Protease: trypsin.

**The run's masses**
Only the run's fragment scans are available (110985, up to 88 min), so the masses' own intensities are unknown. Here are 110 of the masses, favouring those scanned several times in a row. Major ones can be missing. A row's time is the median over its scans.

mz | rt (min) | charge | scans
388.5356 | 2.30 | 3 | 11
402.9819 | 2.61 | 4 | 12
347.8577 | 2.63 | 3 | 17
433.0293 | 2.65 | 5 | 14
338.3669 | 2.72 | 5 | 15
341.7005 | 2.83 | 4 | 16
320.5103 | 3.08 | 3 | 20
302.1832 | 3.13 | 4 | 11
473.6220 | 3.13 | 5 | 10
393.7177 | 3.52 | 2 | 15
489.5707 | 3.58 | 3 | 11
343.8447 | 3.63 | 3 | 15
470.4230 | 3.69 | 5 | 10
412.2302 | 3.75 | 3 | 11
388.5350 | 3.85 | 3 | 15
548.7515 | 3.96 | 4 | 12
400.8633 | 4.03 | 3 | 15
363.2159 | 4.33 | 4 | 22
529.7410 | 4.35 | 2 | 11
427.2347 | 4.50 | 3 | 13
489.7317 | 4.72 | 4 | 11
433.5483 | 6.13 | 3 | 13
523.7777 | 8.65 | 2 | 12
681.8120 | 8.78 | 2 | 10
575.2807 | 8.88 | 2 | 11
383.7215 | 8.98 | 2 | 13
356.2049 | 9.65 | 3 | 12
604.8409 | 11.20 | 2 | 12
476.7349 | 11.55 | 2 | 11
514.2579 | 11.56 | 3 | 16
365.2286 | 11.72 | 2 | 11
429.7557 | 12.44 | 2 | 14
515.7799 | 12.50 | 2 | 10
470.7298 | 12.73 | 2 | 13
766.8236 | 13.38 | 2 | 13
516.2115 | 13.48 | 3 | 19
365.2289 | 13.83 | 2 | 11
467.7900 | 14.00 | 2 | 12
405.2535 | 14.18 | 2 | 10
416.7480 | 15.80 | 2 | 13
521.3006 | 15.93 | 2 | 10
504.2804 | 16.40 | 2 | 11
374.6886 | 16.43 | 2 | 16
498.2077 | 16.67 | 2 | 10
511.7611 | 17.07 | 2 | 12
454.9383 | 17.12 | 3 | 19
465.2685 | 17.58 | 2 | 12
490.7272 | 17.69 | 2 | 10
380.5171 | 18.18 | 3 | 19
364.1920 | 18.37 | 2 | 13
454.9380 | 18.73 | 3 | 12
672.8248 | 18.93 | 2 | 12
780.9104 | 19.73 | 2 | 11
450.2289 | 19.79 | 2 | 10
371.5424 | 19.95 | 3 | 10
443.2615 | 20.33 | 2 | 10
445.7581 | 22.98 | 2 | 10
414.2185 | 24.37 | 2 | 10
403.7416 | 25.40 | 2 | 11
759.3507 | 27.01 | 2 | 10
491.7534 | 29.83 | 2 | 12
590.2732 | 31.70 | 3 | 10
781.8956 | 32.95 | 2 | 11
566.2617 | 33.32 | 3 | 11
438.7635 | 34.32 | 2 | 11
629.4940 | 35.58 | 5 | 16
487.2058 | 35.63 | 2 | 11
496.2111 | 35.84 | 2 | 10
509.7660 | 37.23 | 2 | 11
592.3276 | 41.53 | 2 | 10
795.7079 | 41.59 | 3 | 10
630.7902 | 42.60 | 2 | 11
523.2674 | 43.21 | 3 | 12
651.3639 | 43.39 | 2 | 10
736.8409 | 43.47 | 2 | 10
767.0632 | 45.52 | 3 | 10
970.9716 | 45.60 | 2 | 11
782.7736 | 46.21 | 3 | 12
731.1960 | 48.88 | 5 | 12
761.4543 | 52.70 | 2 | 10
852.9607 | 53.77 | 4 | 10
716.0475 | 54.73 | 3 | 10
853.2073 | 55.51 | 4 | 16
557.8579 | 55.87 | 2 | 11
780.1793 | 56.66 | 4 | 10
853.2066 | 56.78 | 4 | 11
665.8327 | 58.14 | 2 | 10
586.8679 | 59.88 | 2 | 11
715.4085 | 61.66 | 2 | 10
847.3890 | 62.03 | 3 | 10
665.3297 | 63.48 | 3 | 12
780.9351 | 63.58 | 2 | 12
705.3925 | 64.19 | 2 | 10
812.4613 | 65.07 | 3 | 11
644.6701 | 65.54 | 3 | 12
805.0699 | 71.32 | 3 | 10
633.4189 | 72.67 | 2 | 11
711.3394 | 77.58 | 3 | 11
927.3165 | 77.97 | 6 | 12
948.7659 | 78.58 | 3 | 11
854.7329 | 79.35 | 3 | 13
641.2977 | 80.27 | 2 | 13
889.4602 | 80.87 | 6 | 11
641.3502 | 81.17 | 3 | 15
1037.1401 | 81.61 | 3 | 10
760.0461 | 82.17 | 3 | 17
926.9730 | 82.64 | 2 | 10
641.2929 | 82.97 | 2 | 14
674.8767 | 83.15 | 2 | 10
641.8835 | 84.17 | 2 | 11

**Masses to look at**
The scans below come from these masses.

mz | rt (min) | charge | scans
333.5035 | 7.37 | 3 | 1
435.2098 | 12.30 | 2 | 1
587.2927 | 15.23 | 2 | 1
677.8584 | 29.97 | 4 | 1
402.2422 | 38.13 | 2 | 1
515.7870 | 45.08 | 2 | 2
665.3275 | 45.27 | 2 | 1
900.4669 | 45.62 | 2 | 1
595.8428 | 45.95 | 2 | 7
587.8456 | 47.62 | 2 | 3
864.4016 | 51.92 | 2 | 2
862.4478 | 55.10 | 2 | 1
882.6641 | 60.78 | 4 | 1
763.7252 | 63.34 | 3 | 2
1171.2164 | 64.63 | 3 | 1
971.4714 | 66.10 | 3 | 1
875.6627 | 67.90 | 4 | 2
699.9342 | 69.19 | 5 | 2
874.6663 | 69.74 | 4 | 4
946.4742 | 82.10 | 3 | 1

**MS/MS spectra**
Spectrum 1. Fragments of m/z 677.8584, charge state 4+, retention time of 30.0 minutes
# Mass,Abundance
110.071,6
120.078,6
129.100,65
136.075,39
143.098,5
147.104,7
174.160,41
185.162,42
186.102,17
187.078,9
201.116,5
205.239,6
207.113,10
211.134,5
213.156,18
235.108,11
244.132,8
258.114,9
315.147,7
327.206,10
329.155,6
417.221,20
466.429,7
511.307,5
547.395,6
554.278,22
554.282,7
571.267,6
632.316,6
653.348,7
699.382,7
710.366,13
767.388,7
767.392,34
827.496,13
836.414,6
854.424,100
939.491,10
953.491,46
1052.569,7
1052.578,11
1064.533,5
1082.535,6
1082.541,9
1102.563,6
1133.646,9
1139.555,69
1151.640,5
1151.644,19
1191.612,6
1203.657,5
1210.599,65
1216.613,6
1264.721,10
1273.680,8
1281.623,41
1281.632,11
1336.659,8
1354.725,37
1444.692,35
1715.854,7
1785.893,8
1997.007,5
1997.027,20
Candidate peptides:
1. VLNAEGKPLATGIYAAGEVSGGVHGANR: 99%
Peak annotations: 110.071 = imm(H), 136.075 = imm(Y), 185.162 = a2, 207.113 = int YA-CO, 235.108 = int YA, 244.132 = int VSG, 327.206 = b3, 417.221 = y4, 554.278 = y5, 632.316 = y14-H2O++, 653.348 = y6, 710.366 = y7, 767.392 = y8, 836.414 = y9-H2O, 854.424 = y9, 953.491 = y10, 1064.533 = y11-H2O, 1082.535 = y11, 1139.555 = y12, 1151.640 = b12, 1191.612 = y25++, 1210.599 = y13, 1264.721 = b13, 1281.632 = y14, 1444.692 = y15, 1715.854 = y18, 1997.027 = y21

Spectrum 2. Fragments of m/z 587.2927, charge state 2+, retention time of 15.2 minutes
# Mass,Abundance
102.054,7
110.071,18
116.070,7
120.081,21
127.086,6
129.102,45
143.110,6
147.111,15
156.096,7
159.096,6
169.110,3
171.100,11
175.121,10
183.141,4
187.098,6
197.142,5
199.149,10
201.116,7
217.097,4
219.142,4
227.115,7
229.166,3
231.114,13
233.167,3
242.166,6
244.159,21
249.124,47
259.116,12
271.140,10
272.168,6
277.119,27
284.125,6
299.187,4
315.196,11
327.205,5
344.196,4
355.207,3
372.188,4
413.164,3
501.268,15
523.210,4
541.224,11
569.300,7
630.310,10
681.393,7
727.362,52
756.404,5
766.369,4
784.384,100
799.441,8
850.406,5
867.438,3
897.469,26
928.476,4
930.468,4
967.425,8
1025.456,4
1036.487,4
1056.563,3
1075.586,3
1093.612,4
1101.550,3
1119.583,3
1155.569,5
Candidate peptides:
1. EFIGPEGEAPK: 99%
Peak annotations: 102.054 = a1, 120.081 = imm(F), 129.102 = y1-H2O, 147.111 = y1, 249.124 = a2, 277.119 = b2, 284.125 = int GPE, 372.188 = b3-H2O, 413.164 = int PEGE, 501.268 = y5, 630.310 = y6, 727.362 = y7, 766.369 = y8-H2O, 784.384 = y8, 897.469 = y9

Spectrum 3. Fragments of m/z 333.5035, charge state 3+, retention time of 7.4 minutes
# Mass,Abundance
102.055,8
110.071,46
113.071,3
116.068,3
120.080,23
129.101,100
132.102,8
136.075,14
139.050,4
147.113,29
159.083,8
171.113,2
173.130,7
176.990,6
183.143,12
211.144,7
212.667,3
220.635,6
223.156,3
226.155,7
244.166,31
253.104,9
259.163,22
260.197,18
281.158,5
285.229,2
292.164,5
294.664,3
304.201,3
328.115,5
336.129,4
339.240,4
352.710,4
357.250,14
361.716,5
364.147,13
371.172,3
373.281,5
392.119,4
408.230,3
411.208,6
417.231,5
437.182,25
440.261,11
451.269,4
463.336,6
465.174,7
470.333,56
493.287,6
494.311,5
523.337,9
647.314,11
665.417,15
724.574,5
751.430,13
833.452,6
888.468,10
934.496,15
Candidate peptides:
1. M(+15.99)EDHPIKL: 99%
Peak annotations: 102.055 = imm(E), 110.071 = imm(H), 132.102 = y1, 260.197 = y2, 304.201 = y5++, 328.115 = b3-CH4SO, 339.240 = int PIK, 352.710 = y6-H2O++, 361.716 = y6++, 373.281 = y3, 392.119 = b3, 417.231 = y7-H2O++, 465.174 = b4-CH4SO, 470.333 = y4, 833.452 = y7-H2O

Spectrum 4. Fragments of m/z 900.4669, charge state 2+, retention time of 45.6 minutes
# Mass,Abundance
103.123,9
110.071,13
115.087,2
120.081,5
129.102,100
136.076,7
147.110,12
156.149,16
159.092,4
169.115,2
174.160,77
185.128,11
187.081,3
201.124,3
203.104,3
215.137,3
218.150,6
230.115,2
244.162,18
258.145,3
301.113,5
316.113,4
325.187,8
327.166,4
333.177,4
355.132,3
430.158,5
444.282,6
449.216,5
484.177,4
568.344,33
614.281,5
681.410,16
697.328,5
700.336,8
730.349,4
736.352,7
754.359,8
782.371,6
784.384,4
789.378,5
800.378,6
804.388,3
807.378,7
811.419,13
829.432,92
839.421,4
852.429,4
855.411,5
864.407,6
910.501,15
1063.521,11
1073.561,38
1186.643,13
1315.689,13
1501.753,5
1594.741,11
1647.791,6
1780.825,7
Candidate peptides:
1. IANGEEIYNDLPNLPK: 90%
Peak annotations: 129.102 = y1-H2O, 136.076 = imm(Y), 185.128 = b2, 244.162 = y2, 301.113 = int NGE, 316.113 = int GEE, 325.187 = int LPN, 430.158 = int NGEE, 568.344 = y5, 614.281 = b6, 910.501 = y8, 1073.561 = y9, 1186.643 = y10, 1315.689 = y11, 1501.753 = y13

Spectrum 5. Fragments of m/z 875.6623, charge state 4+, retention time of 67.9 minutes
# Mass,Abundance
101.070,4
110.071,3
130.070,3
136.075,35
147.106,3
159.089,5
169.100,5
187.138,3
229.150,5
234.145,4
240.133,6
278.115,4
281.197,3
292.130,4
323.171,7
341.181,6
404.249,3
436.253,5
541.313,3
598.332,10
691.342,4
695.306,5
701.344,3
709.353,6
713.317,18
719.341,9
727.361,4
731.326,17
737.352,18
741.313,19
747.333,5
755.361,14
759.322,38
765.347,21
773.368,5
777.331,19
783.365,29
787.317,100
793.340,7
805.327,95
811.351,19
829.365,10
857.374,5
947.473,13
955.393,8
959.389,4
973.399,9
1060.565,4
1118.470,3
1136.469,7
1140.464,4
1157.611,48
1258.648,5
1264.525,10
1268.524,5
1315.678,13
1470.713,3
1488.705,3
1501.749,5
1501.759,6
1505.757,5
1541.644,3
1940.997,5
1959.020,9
Candidate peptides:
1. EEDWHLYYQYNPAATIW(+3.99)GTPLYWGHAVSK: 80%
2. something unlisted: 20%
Peak annotations: 101.070 = imm(Q), 110.071 = imm(H), 136.075 = imm(Y), 159.089 = imm(W), 234.145 = y2, 240.133 = int PAA, 341.181 = int PAAT, 404.249 = y4, 541.313 = y5, 598.332 = y6, 947.473 = y8, 955.393 = b7-H2O, 973.399 = b7, 1060.565 = y9, 1118.470 = b8-H2O, 1136.469 = b8, 1157.611 = y10, 1258.648 = y11, 1264.525 = b9, 1315.678 = y12, 1470.713 = y25++, 1505.757 = y13, 1541.644 = b11, 1940.997 = y18-H2O, 1959.020 = y18

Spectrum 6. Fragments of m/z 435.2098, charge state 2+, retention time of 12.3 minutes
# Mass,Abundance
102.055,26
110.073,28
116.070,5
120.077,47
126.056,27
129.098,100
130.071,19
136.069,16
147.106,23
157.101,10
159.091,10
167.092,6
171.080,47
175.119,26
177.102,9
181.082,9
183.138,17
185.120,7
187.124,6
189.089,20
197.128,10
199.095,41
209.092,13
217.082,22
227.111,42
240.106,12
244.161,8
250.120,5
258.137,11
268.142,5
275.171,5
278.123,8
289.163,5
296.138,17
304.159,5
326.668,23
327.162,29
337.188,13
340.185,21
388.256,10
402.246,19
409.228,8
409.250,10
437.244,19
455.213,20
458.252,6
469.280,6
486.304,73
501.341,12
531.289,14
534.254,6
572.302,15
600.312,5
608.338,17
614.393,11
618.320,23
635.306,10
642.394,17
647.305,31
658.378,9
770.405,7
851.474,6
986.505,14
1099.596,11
Candidate peptides:
1. SYSLNER at M+1: 75%
2. something unlisted: 25%
Peak annotations: 102.055 = imm(E), 175.119 = y1, 304.159 = y2, 531.289 = y4, 600.312 = y5-H2O, 618.320 = y5

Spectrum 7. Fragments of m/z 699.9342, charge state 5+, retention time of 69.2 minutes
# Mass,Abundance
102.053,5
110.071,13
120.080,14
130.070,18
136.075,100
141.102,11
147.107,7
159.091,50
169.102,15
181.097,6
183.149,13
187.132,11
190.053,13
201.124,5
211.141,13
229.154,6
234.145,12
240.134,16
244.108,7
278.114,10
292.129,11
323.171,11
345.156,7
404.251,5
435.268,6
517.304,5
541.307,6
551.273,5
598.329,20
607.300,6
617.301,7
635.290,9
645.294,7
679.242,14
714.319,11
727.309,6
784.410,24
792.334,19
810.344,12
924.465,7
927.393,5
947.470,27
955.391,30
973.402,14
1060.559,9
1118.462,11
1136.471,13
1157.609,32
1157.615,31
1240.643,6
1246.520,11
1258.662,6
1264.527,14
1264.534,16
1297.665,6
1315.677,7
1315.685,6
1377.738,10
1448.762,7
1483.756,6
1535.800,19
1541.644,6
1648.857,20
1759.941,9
Candidate peptides:
1. EEDWHLYYQYNPAATIWGTPLYWGHAVSK: 99%
Peak annotations: 110.071 = imm(H), 136.075 = imm(Y), 159.091 = imm(W), 234.145 = y2, 240.134 = int PAA, 244.108 = int WG, 278.114 = int YN, 292.129 = int YQ, 345.156 = int WGT, 404.251 = y4, 541.307 = y5, 598.329 = y6, 679.242 = b5-H2O, 784.410 = y7, 792.334 = b6-H2O, 810.344 = b6, 947.470 = y8, 955.391 = b7-H2O, 973.402 = b7, 1060.559 = y9, 1118.462 = b8-H2O, 1136.471 = b8, 1157.609 = y10, 1240.643 = y11-H2O, 1246.520 = b9-H2O, 1258.662 = y11, 1264.527 = b9, 1297.665 = y12-H2O, 1315.677 = y12, 1483.756 = y13-H2O, 1541.644 = b11

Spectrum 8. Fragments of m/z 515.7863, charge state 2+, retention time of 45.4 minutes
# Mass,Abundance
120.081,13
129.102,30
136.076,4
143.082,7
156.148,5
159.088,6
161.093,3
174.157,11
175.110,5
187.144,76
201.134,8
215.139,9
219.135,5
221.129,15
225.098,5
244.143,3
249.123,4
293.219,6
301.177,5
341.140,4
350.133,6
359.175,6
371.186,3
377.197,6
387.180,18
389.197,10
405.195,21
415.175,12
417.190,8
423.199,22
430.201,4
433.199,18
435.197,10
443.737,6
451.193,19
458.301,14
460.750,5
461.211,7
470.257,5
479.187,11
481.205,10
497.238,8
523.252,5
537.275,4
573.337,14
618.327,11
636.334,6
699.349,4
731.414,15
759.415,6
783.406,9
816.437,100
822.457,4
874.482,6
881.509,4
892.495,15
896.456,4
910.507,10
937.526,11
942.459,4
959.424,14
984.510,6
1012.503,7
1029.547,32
Candidate peptides:
1. TIGWDALVR: 95%
Peak annotations: 187.144 = a2, 215.139 = b2, 573.337 = y5, 759.415 = y6, 816.437 = y7

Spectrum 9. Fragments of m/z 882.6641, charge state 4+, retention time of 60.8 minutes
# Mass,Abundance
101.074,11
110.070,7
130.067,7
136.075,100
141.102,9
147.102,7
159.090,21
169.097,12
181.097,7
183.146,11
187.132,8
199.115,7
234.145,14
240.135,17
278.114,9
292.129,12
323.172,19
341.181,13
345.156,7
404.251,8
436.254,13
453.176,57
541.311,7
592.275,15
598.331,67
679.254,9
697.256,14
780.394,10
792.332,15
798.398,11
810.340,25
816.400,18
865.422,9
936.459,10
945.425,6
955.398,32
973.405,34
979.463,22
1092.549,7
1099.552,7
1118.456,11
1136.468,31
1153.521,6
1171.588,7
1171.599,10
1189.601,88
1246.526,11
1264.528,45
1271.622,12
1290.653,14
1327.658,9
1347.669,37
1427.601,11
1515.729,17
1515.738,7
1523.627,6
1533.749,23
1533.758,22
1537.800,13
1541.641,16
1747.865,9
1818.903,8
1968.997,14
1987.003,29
Against scan 7, the neutral mass is about 31.99 Da heavier. Recurring here: that scan's b7, b8, b9, b11, y2, y4, y5 and y6. Moved by the same mass: that scan's y7 to 816.400, y8 to 979.463, y9 to 1092.549, y10 to 1189.601, y11 to 1290.653.
Candidate peptides:
1. EEDWHLYYQYNPAATIWGTPLYW(+31.99)GHAVSK: 90%
Peak annotations: 110.070 = imm(H), 136.075 = imm(Y), 141.102 = int PA-CO, 159.090 = imm(W), 169.097 = int PA, 234.145 = y2, 240.135 = int PAA, 278.114 = int YN, 292.129 = int YQ, 341.181 = int PAAT, 345.156 = int WGT, 404.251 = y4, 541.311 = y5, 592.275 = int PLYW(+31.99), 598.331 = y6, 679.254 = b5-H2O, 697.256 = b5, 792.332 = b6-H2O, 798.398 = y7-H2O, 810.340 = b6, 816.400 = y7, 955.398 = b7-H2O, 973.405 = b7, 979.463 = y8, 1092.549 = y9, 1118.456 = b8-H2O, 1136.468 = b8, 1171.588 = y10-H2O, 1189.601 = y10, 1246.526 = b9-H2O, 1264.528 = b9, 1290.653 = y11, 1347.669 = y12, 1427.601 = b10, 1515.738 = y13-H2O, 1523.627 = b11-H2O, 1533.749 = y13, 1541.641 = b11, 1818.903 = y16, 1968.997 = y18-H2O, 1987.003 = y18

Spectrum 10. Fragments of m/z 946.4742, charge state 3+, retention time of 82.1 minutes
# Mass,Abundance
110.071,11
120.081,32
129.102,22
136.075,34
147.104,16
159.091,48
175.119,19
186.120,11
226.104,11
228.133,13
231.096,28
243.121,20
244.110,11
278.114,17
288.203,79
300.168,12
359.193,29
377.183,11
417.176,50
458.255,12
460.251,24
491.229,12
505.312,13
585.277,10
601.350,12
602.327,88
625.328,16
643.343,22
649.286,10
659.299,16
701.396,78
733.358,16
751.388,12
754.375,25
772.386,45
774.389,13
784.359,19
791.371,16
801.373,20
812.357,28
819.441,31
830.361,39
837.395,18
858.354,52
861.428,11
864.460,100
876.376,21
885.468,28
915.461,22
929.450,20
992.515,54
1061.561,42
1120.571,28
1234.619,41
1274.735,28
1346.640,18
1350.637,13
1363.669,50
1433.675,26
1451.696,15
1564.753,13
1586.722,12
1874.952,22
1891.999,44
Candidate peptides:
1. TEWLLEIVNYNVENQQYVAAGDLR: 99%
Peak annotations: 136.075 = imm(Y), 159.091 = imm(W), 175.119 = y1, 231.096 = b2, 278.114 = int NY, 288.203 = y2, 300.168 = int WL, 377.183 = int VNY, 417.176 = b3, 460.251 = y4, 602.327 = y6, 625.328 = b5-H2O, 643.343 = b5, 701.396 = y7, 754.375 = b6-H2O, 772.386 = b6, 861.428 = y15-H2O++, 864.460 = y8, 885.468 = b7, 992.515 = y9, 1120.571 = y10, 1234.619 = y11, 1346.640 = y12-NH3, 1363.669 = y12

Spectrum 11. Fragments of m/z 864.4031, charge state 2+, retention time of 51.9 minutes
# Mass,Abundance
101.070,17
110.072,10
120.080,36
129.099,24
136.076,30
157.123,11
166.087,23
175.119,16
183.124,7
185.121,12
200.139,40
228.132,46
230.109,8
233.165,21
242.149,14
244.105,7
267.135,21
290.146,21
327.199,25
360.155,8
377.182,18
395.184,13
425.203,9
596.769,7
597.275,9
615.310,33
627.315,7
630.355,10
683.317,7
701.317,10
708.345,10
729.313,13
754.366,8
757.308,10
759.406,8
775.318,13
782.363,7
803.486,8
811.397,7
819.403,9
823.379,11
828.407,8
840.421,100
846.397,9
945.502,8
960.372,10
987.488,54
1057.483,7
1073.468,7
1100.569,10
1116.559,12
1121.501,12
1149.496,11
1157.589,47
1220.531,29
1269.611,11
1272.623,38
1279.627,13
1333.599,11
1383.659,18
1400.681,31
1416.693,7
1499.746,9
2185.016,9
Candidate peptides:
1. FLDM(+15.99)GKDYYALQTF: 99%
Peak annotations: 101.070 = imm(Q), 120.080 = imm(F), 136.076 = imm(Y), 166.087 = y1, 233.165 = a2, 267.135 = y2, 377.182 = y3-H2O, 708.345 = b6, 782.363 = y13-NH3++, 823.379 = b7, 1121.501 = a9, 1149.496 = b9, 1220.531 = b10, 1269.611 = b11-CH4SO, 1333.599 = b11

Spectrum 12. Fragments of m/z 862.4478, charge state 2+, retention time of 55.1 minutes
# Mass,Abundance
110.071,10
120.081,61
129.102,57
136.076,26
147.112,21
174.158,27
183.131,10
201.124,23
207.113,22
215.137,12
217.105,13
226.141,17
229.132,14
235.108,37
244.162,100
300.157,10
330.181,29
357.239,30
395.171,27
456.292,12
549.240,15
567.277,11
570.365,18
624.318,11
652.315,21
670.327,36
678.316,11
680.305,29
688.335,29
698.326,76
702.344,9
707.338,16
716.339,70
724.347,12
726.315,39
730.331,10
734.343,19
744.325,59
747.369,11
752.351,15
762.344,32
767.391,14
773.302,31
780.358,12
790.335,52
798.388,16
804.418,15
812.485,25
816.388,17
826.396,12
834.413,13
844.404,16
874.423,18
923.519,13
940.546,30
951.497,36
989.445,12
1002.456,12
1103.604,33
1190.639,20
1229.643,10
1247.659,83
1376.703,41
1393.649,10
Candidate peptides:
1. FSIEGSYQLENVLPK: 99%
Peak annotations: 120.081 = imm(F), 129.102 = y1-H2O, 136.076 = imm(Y), 147.112 = y1, 207.113 = a2, 235.108 = b2, 244.162 = y2, 300.157 = int IEG, 330.181 = b3-H2O, 570.365 = y5, 812.485 = y7, 923.519 = y8-NH3, 940.546 = y8, 1103.604 = y9, 1190.639 = y10, 1229.643 = y11-H2O, 1247.659 = y11, 1376.703 = y12

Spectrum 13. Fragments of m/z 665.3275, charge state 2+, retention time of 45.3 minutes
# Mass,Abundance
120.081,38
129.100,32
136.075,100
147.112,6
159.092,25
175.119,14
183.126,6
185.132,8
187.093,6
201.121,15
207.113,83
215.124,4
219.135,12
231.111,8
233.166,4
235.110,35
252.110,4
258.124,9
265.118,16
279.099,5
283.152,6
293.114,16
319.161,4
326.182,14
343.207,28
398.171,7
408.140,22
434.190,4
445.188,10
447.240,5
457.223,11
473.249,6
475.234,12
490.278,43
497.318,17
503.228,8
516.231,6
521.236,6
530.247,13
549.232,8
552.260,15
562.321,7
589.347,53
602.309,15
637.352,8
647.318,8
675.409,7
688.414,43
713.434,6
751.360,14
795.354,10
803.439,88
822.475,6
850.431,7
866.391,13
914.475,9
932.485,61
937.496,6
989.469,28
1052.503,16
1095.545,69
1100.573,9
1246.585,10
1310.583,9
Candidate peptides:
1. SFYEDVVFPAR: 99%
Peak annotations: 120.081 = imm(F), 136.075 = imm(Y), 175.119 = y1, 207.113 = a2, 235.110 = b2, 265.118 = int YE-CO, 293.114 = int YE, 326.182 = y3-NH3, 343.207 = y3, 398.171 = b3, 408.140 = int YED, 473.249 = y4-NH3, 490.278 = y4, 589.347 = y5, 688.414 = y6, 803.439 = y7, 914.475 = y8-H2O, 932.485 = y8, 1095.545 = y9

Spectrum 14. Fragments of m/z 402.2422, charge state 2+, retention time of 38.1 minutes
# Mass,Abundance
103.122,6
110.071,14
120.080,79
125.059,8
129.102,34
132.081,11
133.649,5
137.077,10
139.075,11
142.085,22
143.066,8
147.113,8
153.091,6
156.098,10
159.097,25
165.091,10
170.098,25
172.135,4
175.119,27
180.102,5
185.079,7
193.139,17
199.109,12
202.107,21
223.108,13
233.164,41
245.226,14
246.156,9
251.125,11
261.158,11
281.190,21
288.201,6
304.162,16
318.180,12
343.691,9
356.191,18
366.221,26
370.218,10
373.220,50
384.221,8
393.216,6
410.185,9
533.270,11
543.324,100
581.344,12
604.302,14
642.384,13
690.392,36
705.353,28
Candidate peptides:
1. LFGIPTR: 95%
Peak annotations: 120.080 = imm(F), 175.119 = y1, 199.109 = int PT, 233.164 = a2, 261.158 = b2, 318.180 = b3, 356.191 = y3-NH3, 373.220 = y3, 543.324 = y5, 690.392 = y6

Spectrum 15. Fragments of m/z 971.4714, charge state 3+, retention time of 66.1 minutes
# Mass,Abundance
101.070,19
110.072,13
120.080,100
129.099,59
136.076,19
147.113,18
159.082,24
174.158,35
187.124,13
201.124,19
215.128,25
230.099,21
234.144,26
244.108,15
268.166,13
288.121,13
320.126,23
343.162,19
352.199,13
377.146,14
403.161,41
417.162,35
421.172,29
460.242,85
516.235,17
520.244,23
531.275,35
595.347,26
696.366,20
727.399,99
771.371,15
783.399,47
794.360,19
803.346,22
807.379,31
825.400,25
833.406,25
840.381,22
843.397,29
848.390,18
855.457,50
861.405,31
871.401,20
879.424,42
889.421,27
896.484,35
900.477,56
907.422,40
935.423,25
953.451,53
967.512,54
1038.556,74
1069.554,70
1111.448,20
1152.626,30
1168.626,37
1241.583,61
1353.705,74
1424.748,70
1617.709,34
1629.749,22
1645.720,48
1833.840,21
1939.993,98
Candidate peptides:
1. EYQVSDDGVNFDNFLVVDGAPVAPESK at M+1: 75%
2. EYQVSDDGVNFDN(+0.98)FLVVDGAPVAPESK: 5%
3. EYQVSDDGVN(+0.98)FDNFLVVDGAPVAPESK: 5%
The extra dalton could be deamidation or an isotope peak.
Peak annotations under the best match: 101.070 = imm(Q), 120.080 = imm(F), 136.076 = imm(Y), 147.113 = y1, 234.144 = y2, 268.166 = int APV, 343.162 = int VDGA, 377.146 = int NFD, 403.161 = b3-H2O, 417.162 = int VSDD, 421.172 = b3, 460.242 = y4, 520.244 = b4, 531.275 = y5, 727.399 = y7, 855.457 = y9, 953.451 = y10-NH3, 1069.554 = y11, 1168.626 = y12

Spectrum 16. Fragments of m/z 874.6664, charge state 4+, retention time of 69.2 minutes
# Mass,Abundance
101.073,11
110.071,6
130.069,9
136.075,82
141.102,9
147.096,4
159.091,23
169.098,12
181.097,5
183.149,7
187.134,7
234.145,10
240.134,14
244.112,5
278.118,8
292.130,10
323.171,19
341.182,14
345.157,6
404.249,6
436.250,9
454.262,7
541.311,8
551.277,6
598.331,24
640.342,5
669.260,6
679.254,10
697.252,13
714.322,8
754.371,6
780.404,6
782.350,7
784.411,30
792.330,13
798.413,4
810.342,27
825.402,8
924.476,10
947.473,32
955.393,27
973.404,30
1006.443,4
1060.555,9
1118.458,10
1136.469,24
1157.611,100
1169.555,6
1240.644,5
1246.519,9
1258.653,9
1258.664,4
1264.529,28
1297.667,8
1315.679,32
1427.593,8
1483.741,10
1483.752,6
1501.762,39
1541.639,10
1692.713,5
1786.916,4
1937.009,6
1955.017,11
Same neutral mass as scan 7, in a different charge state and at about the same time. Shared peaks include that scan's y5, y6, y7, y8, y9, y10, y11 and y12.
Candidate peptides:
1. EEDWHLYYQYNPAATIWGTPLYWGHAVSK: 99%
Peak annotations: 110.071 = imm(H), 136.075 = imm(Y), 141.102 = int PA-CO, 159.091 = imm(W), 169.098 = int PA, 234.145 = y2, 240.134 = int PAA, 292.130 = int YQ, 341.182 = int PAAT, 345.157 = int WGT, 404.249 = y4, 541.311 = y5, 598.331 = y6, 640.342 = int PAATIW, 669.260 = a5, 679.254 = b5-H2O, 697.252 = b5, 754.371 = int PLYWGH, 782.350 = a6, 784.411 = y7, 792.330 = b6-H2O, 810.342 = b6, 947.473 = y8, 955.393 = b7-H2O, 973.404 = b7, 1060.555 = y9, 1118.458 = b8-H2O, 1136.469 = b8, 1157.611 = y10, 1240.644 = y11-H2O, 1246.519 = b9-H2O, 1258.653 = y11, 1264.529 = b9, 1297.667 = y12-H2O, 1315.679 = y12, 1427.593 = b10, 1483.752 = y13-H2O, 1501.762 = y13, 1541.639 = b11, 1692.713 = b13-NH3, 1786.916 = y16, 1937.009 = y18-H2O, 1955.017 = y18

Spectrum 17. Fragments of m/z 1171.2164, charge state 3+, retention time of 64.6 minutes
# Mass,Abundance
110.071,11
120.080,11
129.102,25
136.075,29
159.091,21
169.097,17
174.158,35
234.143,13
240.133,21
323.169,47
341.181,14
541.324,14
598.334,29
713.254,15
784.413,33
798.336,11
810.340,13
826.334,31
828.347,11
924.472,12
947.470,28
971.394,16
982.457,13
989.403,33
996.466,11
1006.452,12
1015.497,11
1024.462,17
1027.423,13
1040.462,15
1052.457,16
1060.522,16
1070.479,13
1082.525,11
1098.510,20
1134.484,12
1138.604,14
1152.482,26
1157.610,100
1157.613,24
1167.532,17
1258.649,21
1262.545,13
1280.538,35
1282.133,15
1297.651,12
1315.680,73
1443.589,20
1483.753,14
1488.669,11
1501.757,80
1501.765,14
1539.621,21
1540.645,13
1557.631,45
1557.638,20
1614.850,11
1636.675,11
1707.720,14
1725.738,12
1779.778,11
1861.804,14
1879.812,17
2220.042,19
Against scan 16, the neutral mass is about 15.99 Da heavier. The peaks in common include scan 16's y2, y6, y7, y8, y10, y11, y12 and y13. Moved by the same mass: that scan's b5 to 713.254, b6 to 826.334, b7 to 989.403, b8 to 1152.482, b9 to 1280.538.
Candidate peptides:
1. EEDW(+15.99)HLYYQYNPAATIWGTPLYWGHAVSK: 60%
2. EEDWH(+15.99)LYYQYNPAATIWGTPLYWGHAVSK: 10%
3. something unlisted: 30%
Too few site-determining ions to place the modification firmly.
Peak annotations under the best match: 110.071 = imm(H), 129.102 = y1-H2O, 136.075 = imm(Y), 159.091 = imm(W), 169.097 = int PA, 234.143 = y2, 240.133 = int PAA, 341.181 = int PAAT, 598.334 = y6, 713.254 = b5, 784.413 = y7, 826.334 = b6, 947.470 = y8, 971.394 = b7-H2O, 989.403 = b7, 1152.482 = b8, 1157.610 = y10, 1258.649 = y11, 1280.538 = b9, 1297.651 = y12-H2O, 1315.680 = y12, 1443.589 = b10, 1483.753 = y13-H2O, 1501.757 = y13, 1539.621 = b11-H2O, 1557.631 = b11, 1614.850 = y14, 1636.675 = b12-H2O, 1707.720 = b13-H2O, 1725.738 = b13, 1879.812 = b15-H2O

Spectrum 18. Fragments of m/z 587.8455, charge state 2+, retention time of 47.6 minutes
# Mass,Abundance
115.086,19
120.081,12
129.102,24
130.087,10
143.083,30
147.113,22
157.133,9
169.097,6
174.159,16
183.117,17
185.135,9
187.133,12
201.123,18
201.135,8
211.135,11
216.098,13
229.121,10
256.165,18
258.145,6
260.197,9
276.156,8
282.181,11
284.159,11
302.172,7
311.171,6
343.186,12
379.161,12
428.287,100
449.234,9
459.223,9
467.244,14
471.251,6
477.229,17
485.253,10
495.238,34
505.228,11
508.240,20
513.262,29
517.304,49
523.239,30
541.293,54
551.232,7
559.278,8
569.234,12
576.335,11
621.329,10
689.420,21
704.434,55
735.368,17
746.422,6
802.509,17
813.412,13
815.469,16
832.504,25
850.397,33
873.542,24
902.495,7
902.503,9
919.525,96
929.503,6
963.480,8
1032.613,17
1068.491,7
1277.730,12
Candidate peptides:
1. AALSQYLPALK: 99%
Peak annotations: 115.086 = a2, 129.102 = y1-H2O, 130.087 = y1-NH3, 143.083 = b2, 147.113 = y1, 256.165 = b3, 260.197 = y2, 282.181 = int LPA, 379.161 = int SQY, 428.287 = y4, 704.434 = y6, 815.469 = y7-NH3, 902.495 = y8-NH3, 919.525 = y8, 1032.613 = y9

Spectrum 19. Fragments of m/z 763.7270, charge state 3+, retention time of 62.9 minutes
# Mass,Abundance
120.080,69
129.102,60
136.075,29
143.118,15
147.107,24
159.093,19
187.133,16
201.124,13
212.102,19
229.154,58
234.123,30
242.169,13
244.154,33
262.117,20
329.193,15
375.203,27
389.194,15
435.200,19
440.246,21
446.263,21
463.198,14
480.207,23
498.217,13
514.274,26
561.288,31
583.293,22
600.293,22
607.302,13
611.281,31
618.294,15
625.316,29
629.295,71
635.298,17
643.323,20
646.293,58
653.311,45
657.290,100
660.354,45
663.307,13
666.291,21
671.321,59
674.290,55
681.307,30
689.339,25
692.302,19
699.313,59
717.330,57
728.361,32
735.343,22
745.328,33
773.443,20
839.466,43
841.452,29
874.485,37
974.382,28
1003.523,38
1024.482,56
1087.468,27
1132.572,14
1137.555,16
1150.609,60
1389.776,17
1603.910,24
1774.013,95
Candidate peptides:
1. IKENYTQM(+15.99)IFETIVDGEIK at M+2: 90%
Peak annotations: 120.080 = imm(F), 129.102 = y1-H2O, 136.075 = imm(Y), 446.263 = y4, 561.288 = y5, 643.323 = y6-NH3, 660.354 = y6, 773.443 = y7, 874.485 = y8, 1003.523 = y9, 1024.482 = b8, 1132.572 = y10-H2O, 1137.555 = b9, 1150.609 = y10

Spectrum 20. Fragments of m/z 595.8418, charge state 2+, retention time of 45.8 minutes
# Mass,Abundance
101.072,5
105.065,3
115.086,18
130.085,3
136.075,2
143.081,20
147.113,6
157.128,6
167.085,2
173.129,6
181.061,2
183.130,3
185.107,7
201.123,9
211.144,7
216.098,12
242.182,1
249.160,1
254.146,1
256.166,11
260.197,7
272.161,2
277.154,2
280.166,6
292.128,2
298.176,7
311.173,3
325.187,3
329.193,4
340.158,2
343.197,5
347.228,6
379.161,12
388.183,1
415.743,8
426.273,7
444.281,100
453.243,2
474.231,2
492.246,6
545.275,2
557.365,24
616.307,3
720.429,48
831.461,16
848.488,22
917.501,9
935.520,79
Relative to scan 18, this peptide measures about 15.99 Da heavier. The peaks in common include scan 18's b2, b3, y1 and y2. Shifted by that mass: that scan's y4 to 444.281, y6 to 720.429, y8 to 935.520.
Candidate peptides:
1. AALSQYLP(+15.99)ALK: 55%
2. something unlisted: 45%
Peak annotations: 101.072 = imm(Q), 115.086 = a2, 130.085 = y1-NH3, 136.075 = imm(Y), 143.081 = b2, 147.113 = y1, 173.129 = int LS-CO, 201.123 = int LS, 216.098 = int SQ, 249.160 = int YL-CO, 256.166 = b3, 260.197 = y2, 272.161 = int ALS, 277.154 = int YL, 292.128 = int QY, 298.176 = int LP(+15.99)A, 325.187 = b4-H2O, 343.197 = b4, 379.161 = int SQY, 426.273 = y4-H2O, 444.281 = y4, 453.243 = b5-H2O, 492.246 = int LSQY, 557.365 = y5, 616.307 = b6-H2O, 720.429 = y6, 831.461 = y7-NH3, 848.488 = y7, 917.501 = y8-H2O, 935.520 = y8

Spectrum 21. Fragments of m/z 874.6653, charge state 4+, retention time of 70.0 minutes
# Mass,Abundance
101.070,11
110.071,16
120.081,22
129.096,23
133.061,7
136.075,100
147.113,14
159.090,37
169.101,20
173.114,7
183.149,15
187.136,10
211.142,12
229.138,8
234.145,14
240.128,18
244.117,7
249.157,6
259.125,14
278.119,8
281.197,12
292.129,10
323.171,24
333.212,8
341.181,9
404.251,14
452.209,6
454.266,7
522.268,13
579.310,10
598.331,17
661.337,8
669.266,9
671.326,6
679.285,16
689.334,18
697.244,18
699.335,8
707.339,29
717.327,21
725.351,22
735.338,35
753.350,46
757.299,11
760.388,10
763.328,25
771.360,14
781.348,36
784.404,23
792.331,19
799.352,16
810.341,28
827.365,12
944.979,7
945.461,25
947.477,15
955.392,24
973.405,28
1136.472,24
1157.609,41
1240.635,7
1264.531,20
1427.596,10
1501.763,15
The same neutral mass as scan 7, in a different charge state. Recurring here: that scan's b8, b9, y2, y4, y6, y7, y8 and y10.
Candidate peptides:
1. EEDWHLYYQYNPAATIWGTPLYWGHAVSK: 99%
Peak annotations: 101.070 = imm(Q), 110.071 = imm(H), 136.075 = imm(Y), 147.113 = y1, 159.090 = imm(W), 183.149 = int PL-CO, 211.142 = int PL, 234.145 = y2, 292.129 = int YQ, 333.212 = y3, 341.181 = int PAAT, 404.251 = y4, 454.266 = int PAATI, 522.268 = y9-NH3++, 579.310 = y10++, 598.331 = y6, 784.404 = y7, 792.331 = b6-H2O, 810.341 = b6, 947.477 = y8, 955.392 = b7-H2O, 973.405 = b7, 1136.472 = b8, 1157.609 = y10, 1240.635 = y11-H2O, 1264.531 = b9, 1427.596 = b10, 1501.763 = y13

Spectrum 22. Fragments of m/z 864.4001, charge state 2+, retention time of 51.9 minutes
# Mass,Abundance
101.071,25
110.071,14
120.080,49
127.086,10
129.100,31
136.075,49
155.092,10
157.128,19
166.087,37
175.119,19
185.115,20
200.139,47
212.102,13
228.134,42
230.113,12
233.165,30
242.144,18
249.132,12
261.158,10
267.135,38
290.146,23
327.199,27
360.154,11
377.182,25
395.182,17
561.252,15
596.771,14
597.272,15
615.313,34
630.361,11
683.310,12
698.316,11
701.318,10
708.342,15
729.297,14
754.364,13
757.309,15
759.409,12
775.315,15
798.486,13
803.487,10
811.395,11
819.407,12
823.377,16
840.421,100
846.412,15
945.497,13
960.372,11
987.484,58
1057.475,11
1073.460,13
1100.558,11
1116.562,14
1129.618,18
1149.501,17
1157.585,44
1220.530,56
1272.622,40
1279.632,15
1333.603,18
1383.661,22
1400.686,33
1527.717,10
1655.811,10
The same precursor as scan 11 and at about the same time. Recurring here: that scan's b6, b7, b9, b10, b11, y1 and y2.
Candidate peptides:
1. FLDM(+15.99)GKDYYALQTF: 99%
Peak annotations: 101.071 = imm(Q), 120.080 = imm(F), 136.075 = imm(Y), 166.087 = y1, 233.165 = a2, 261.158 = b2, 267.135 = y2, 377.182 = y3-H2O, 708.342 = b6, 823.377 = b7, 1149.501 = b9, 1220.530 = b10, 1333.603 = b11

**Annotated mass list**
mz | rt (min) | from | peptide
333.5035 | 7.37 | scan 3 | M(+15.99)EDHPIKL
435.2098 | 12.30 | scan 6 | SYSLNER at M+1 (uncertain)
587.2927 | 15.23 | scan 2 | EFIGPEGEAPK
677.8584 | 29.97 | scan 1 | VLNAEGKPLATGIYAAGEVSGGVHGANR
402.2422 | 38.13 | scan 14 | LFGIPTR
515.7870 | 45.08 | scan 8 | TIGWDALVR
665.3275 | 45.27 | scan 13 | SFYEDVVFPAR
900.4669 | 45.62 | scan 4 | IANGEEIYNDLPNLPK
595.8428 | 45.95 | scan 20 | AALSQYLP(+15.99)ALK (uncertain)
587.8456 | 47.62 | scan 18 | AALSQYLPALK
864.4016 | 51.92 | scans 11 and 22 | FLDM(+15.99)GKDYYALQTF
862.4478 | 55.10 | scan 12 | FSIEGSYQLENVLPK
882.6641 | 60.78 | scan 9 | EEDWHLYYQYNPAATIWGTPLYW(+31.99)GHAVSK
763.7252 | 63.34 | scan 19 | IKENYTQM(+15.99)IFETIVDGEIK at M+2
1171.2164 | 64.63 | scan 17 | EEDW(+15.99)HLYYQYNPAATIWGTPLYWGHAVSK (uncertain)
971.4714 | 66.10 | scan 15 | EYQVSDDGVNFDNFLVVDGAPVAPESK at M+1 (uncertain)
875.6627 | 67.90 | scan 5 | EEDWHLYYQYNPAATIW(+3.99)GTPLYWGHAVSK (uncertain)
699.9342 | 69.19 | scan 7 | EEDWHLYYQYNPAATIWGTPLYWGHAVSK
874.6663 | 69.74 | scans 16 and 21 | EEDWHLYYQYNPAATIWGTPLYWGHAVSK
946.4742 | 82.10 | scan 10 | TEWLLEIVNYNVENQQYVAAGDLR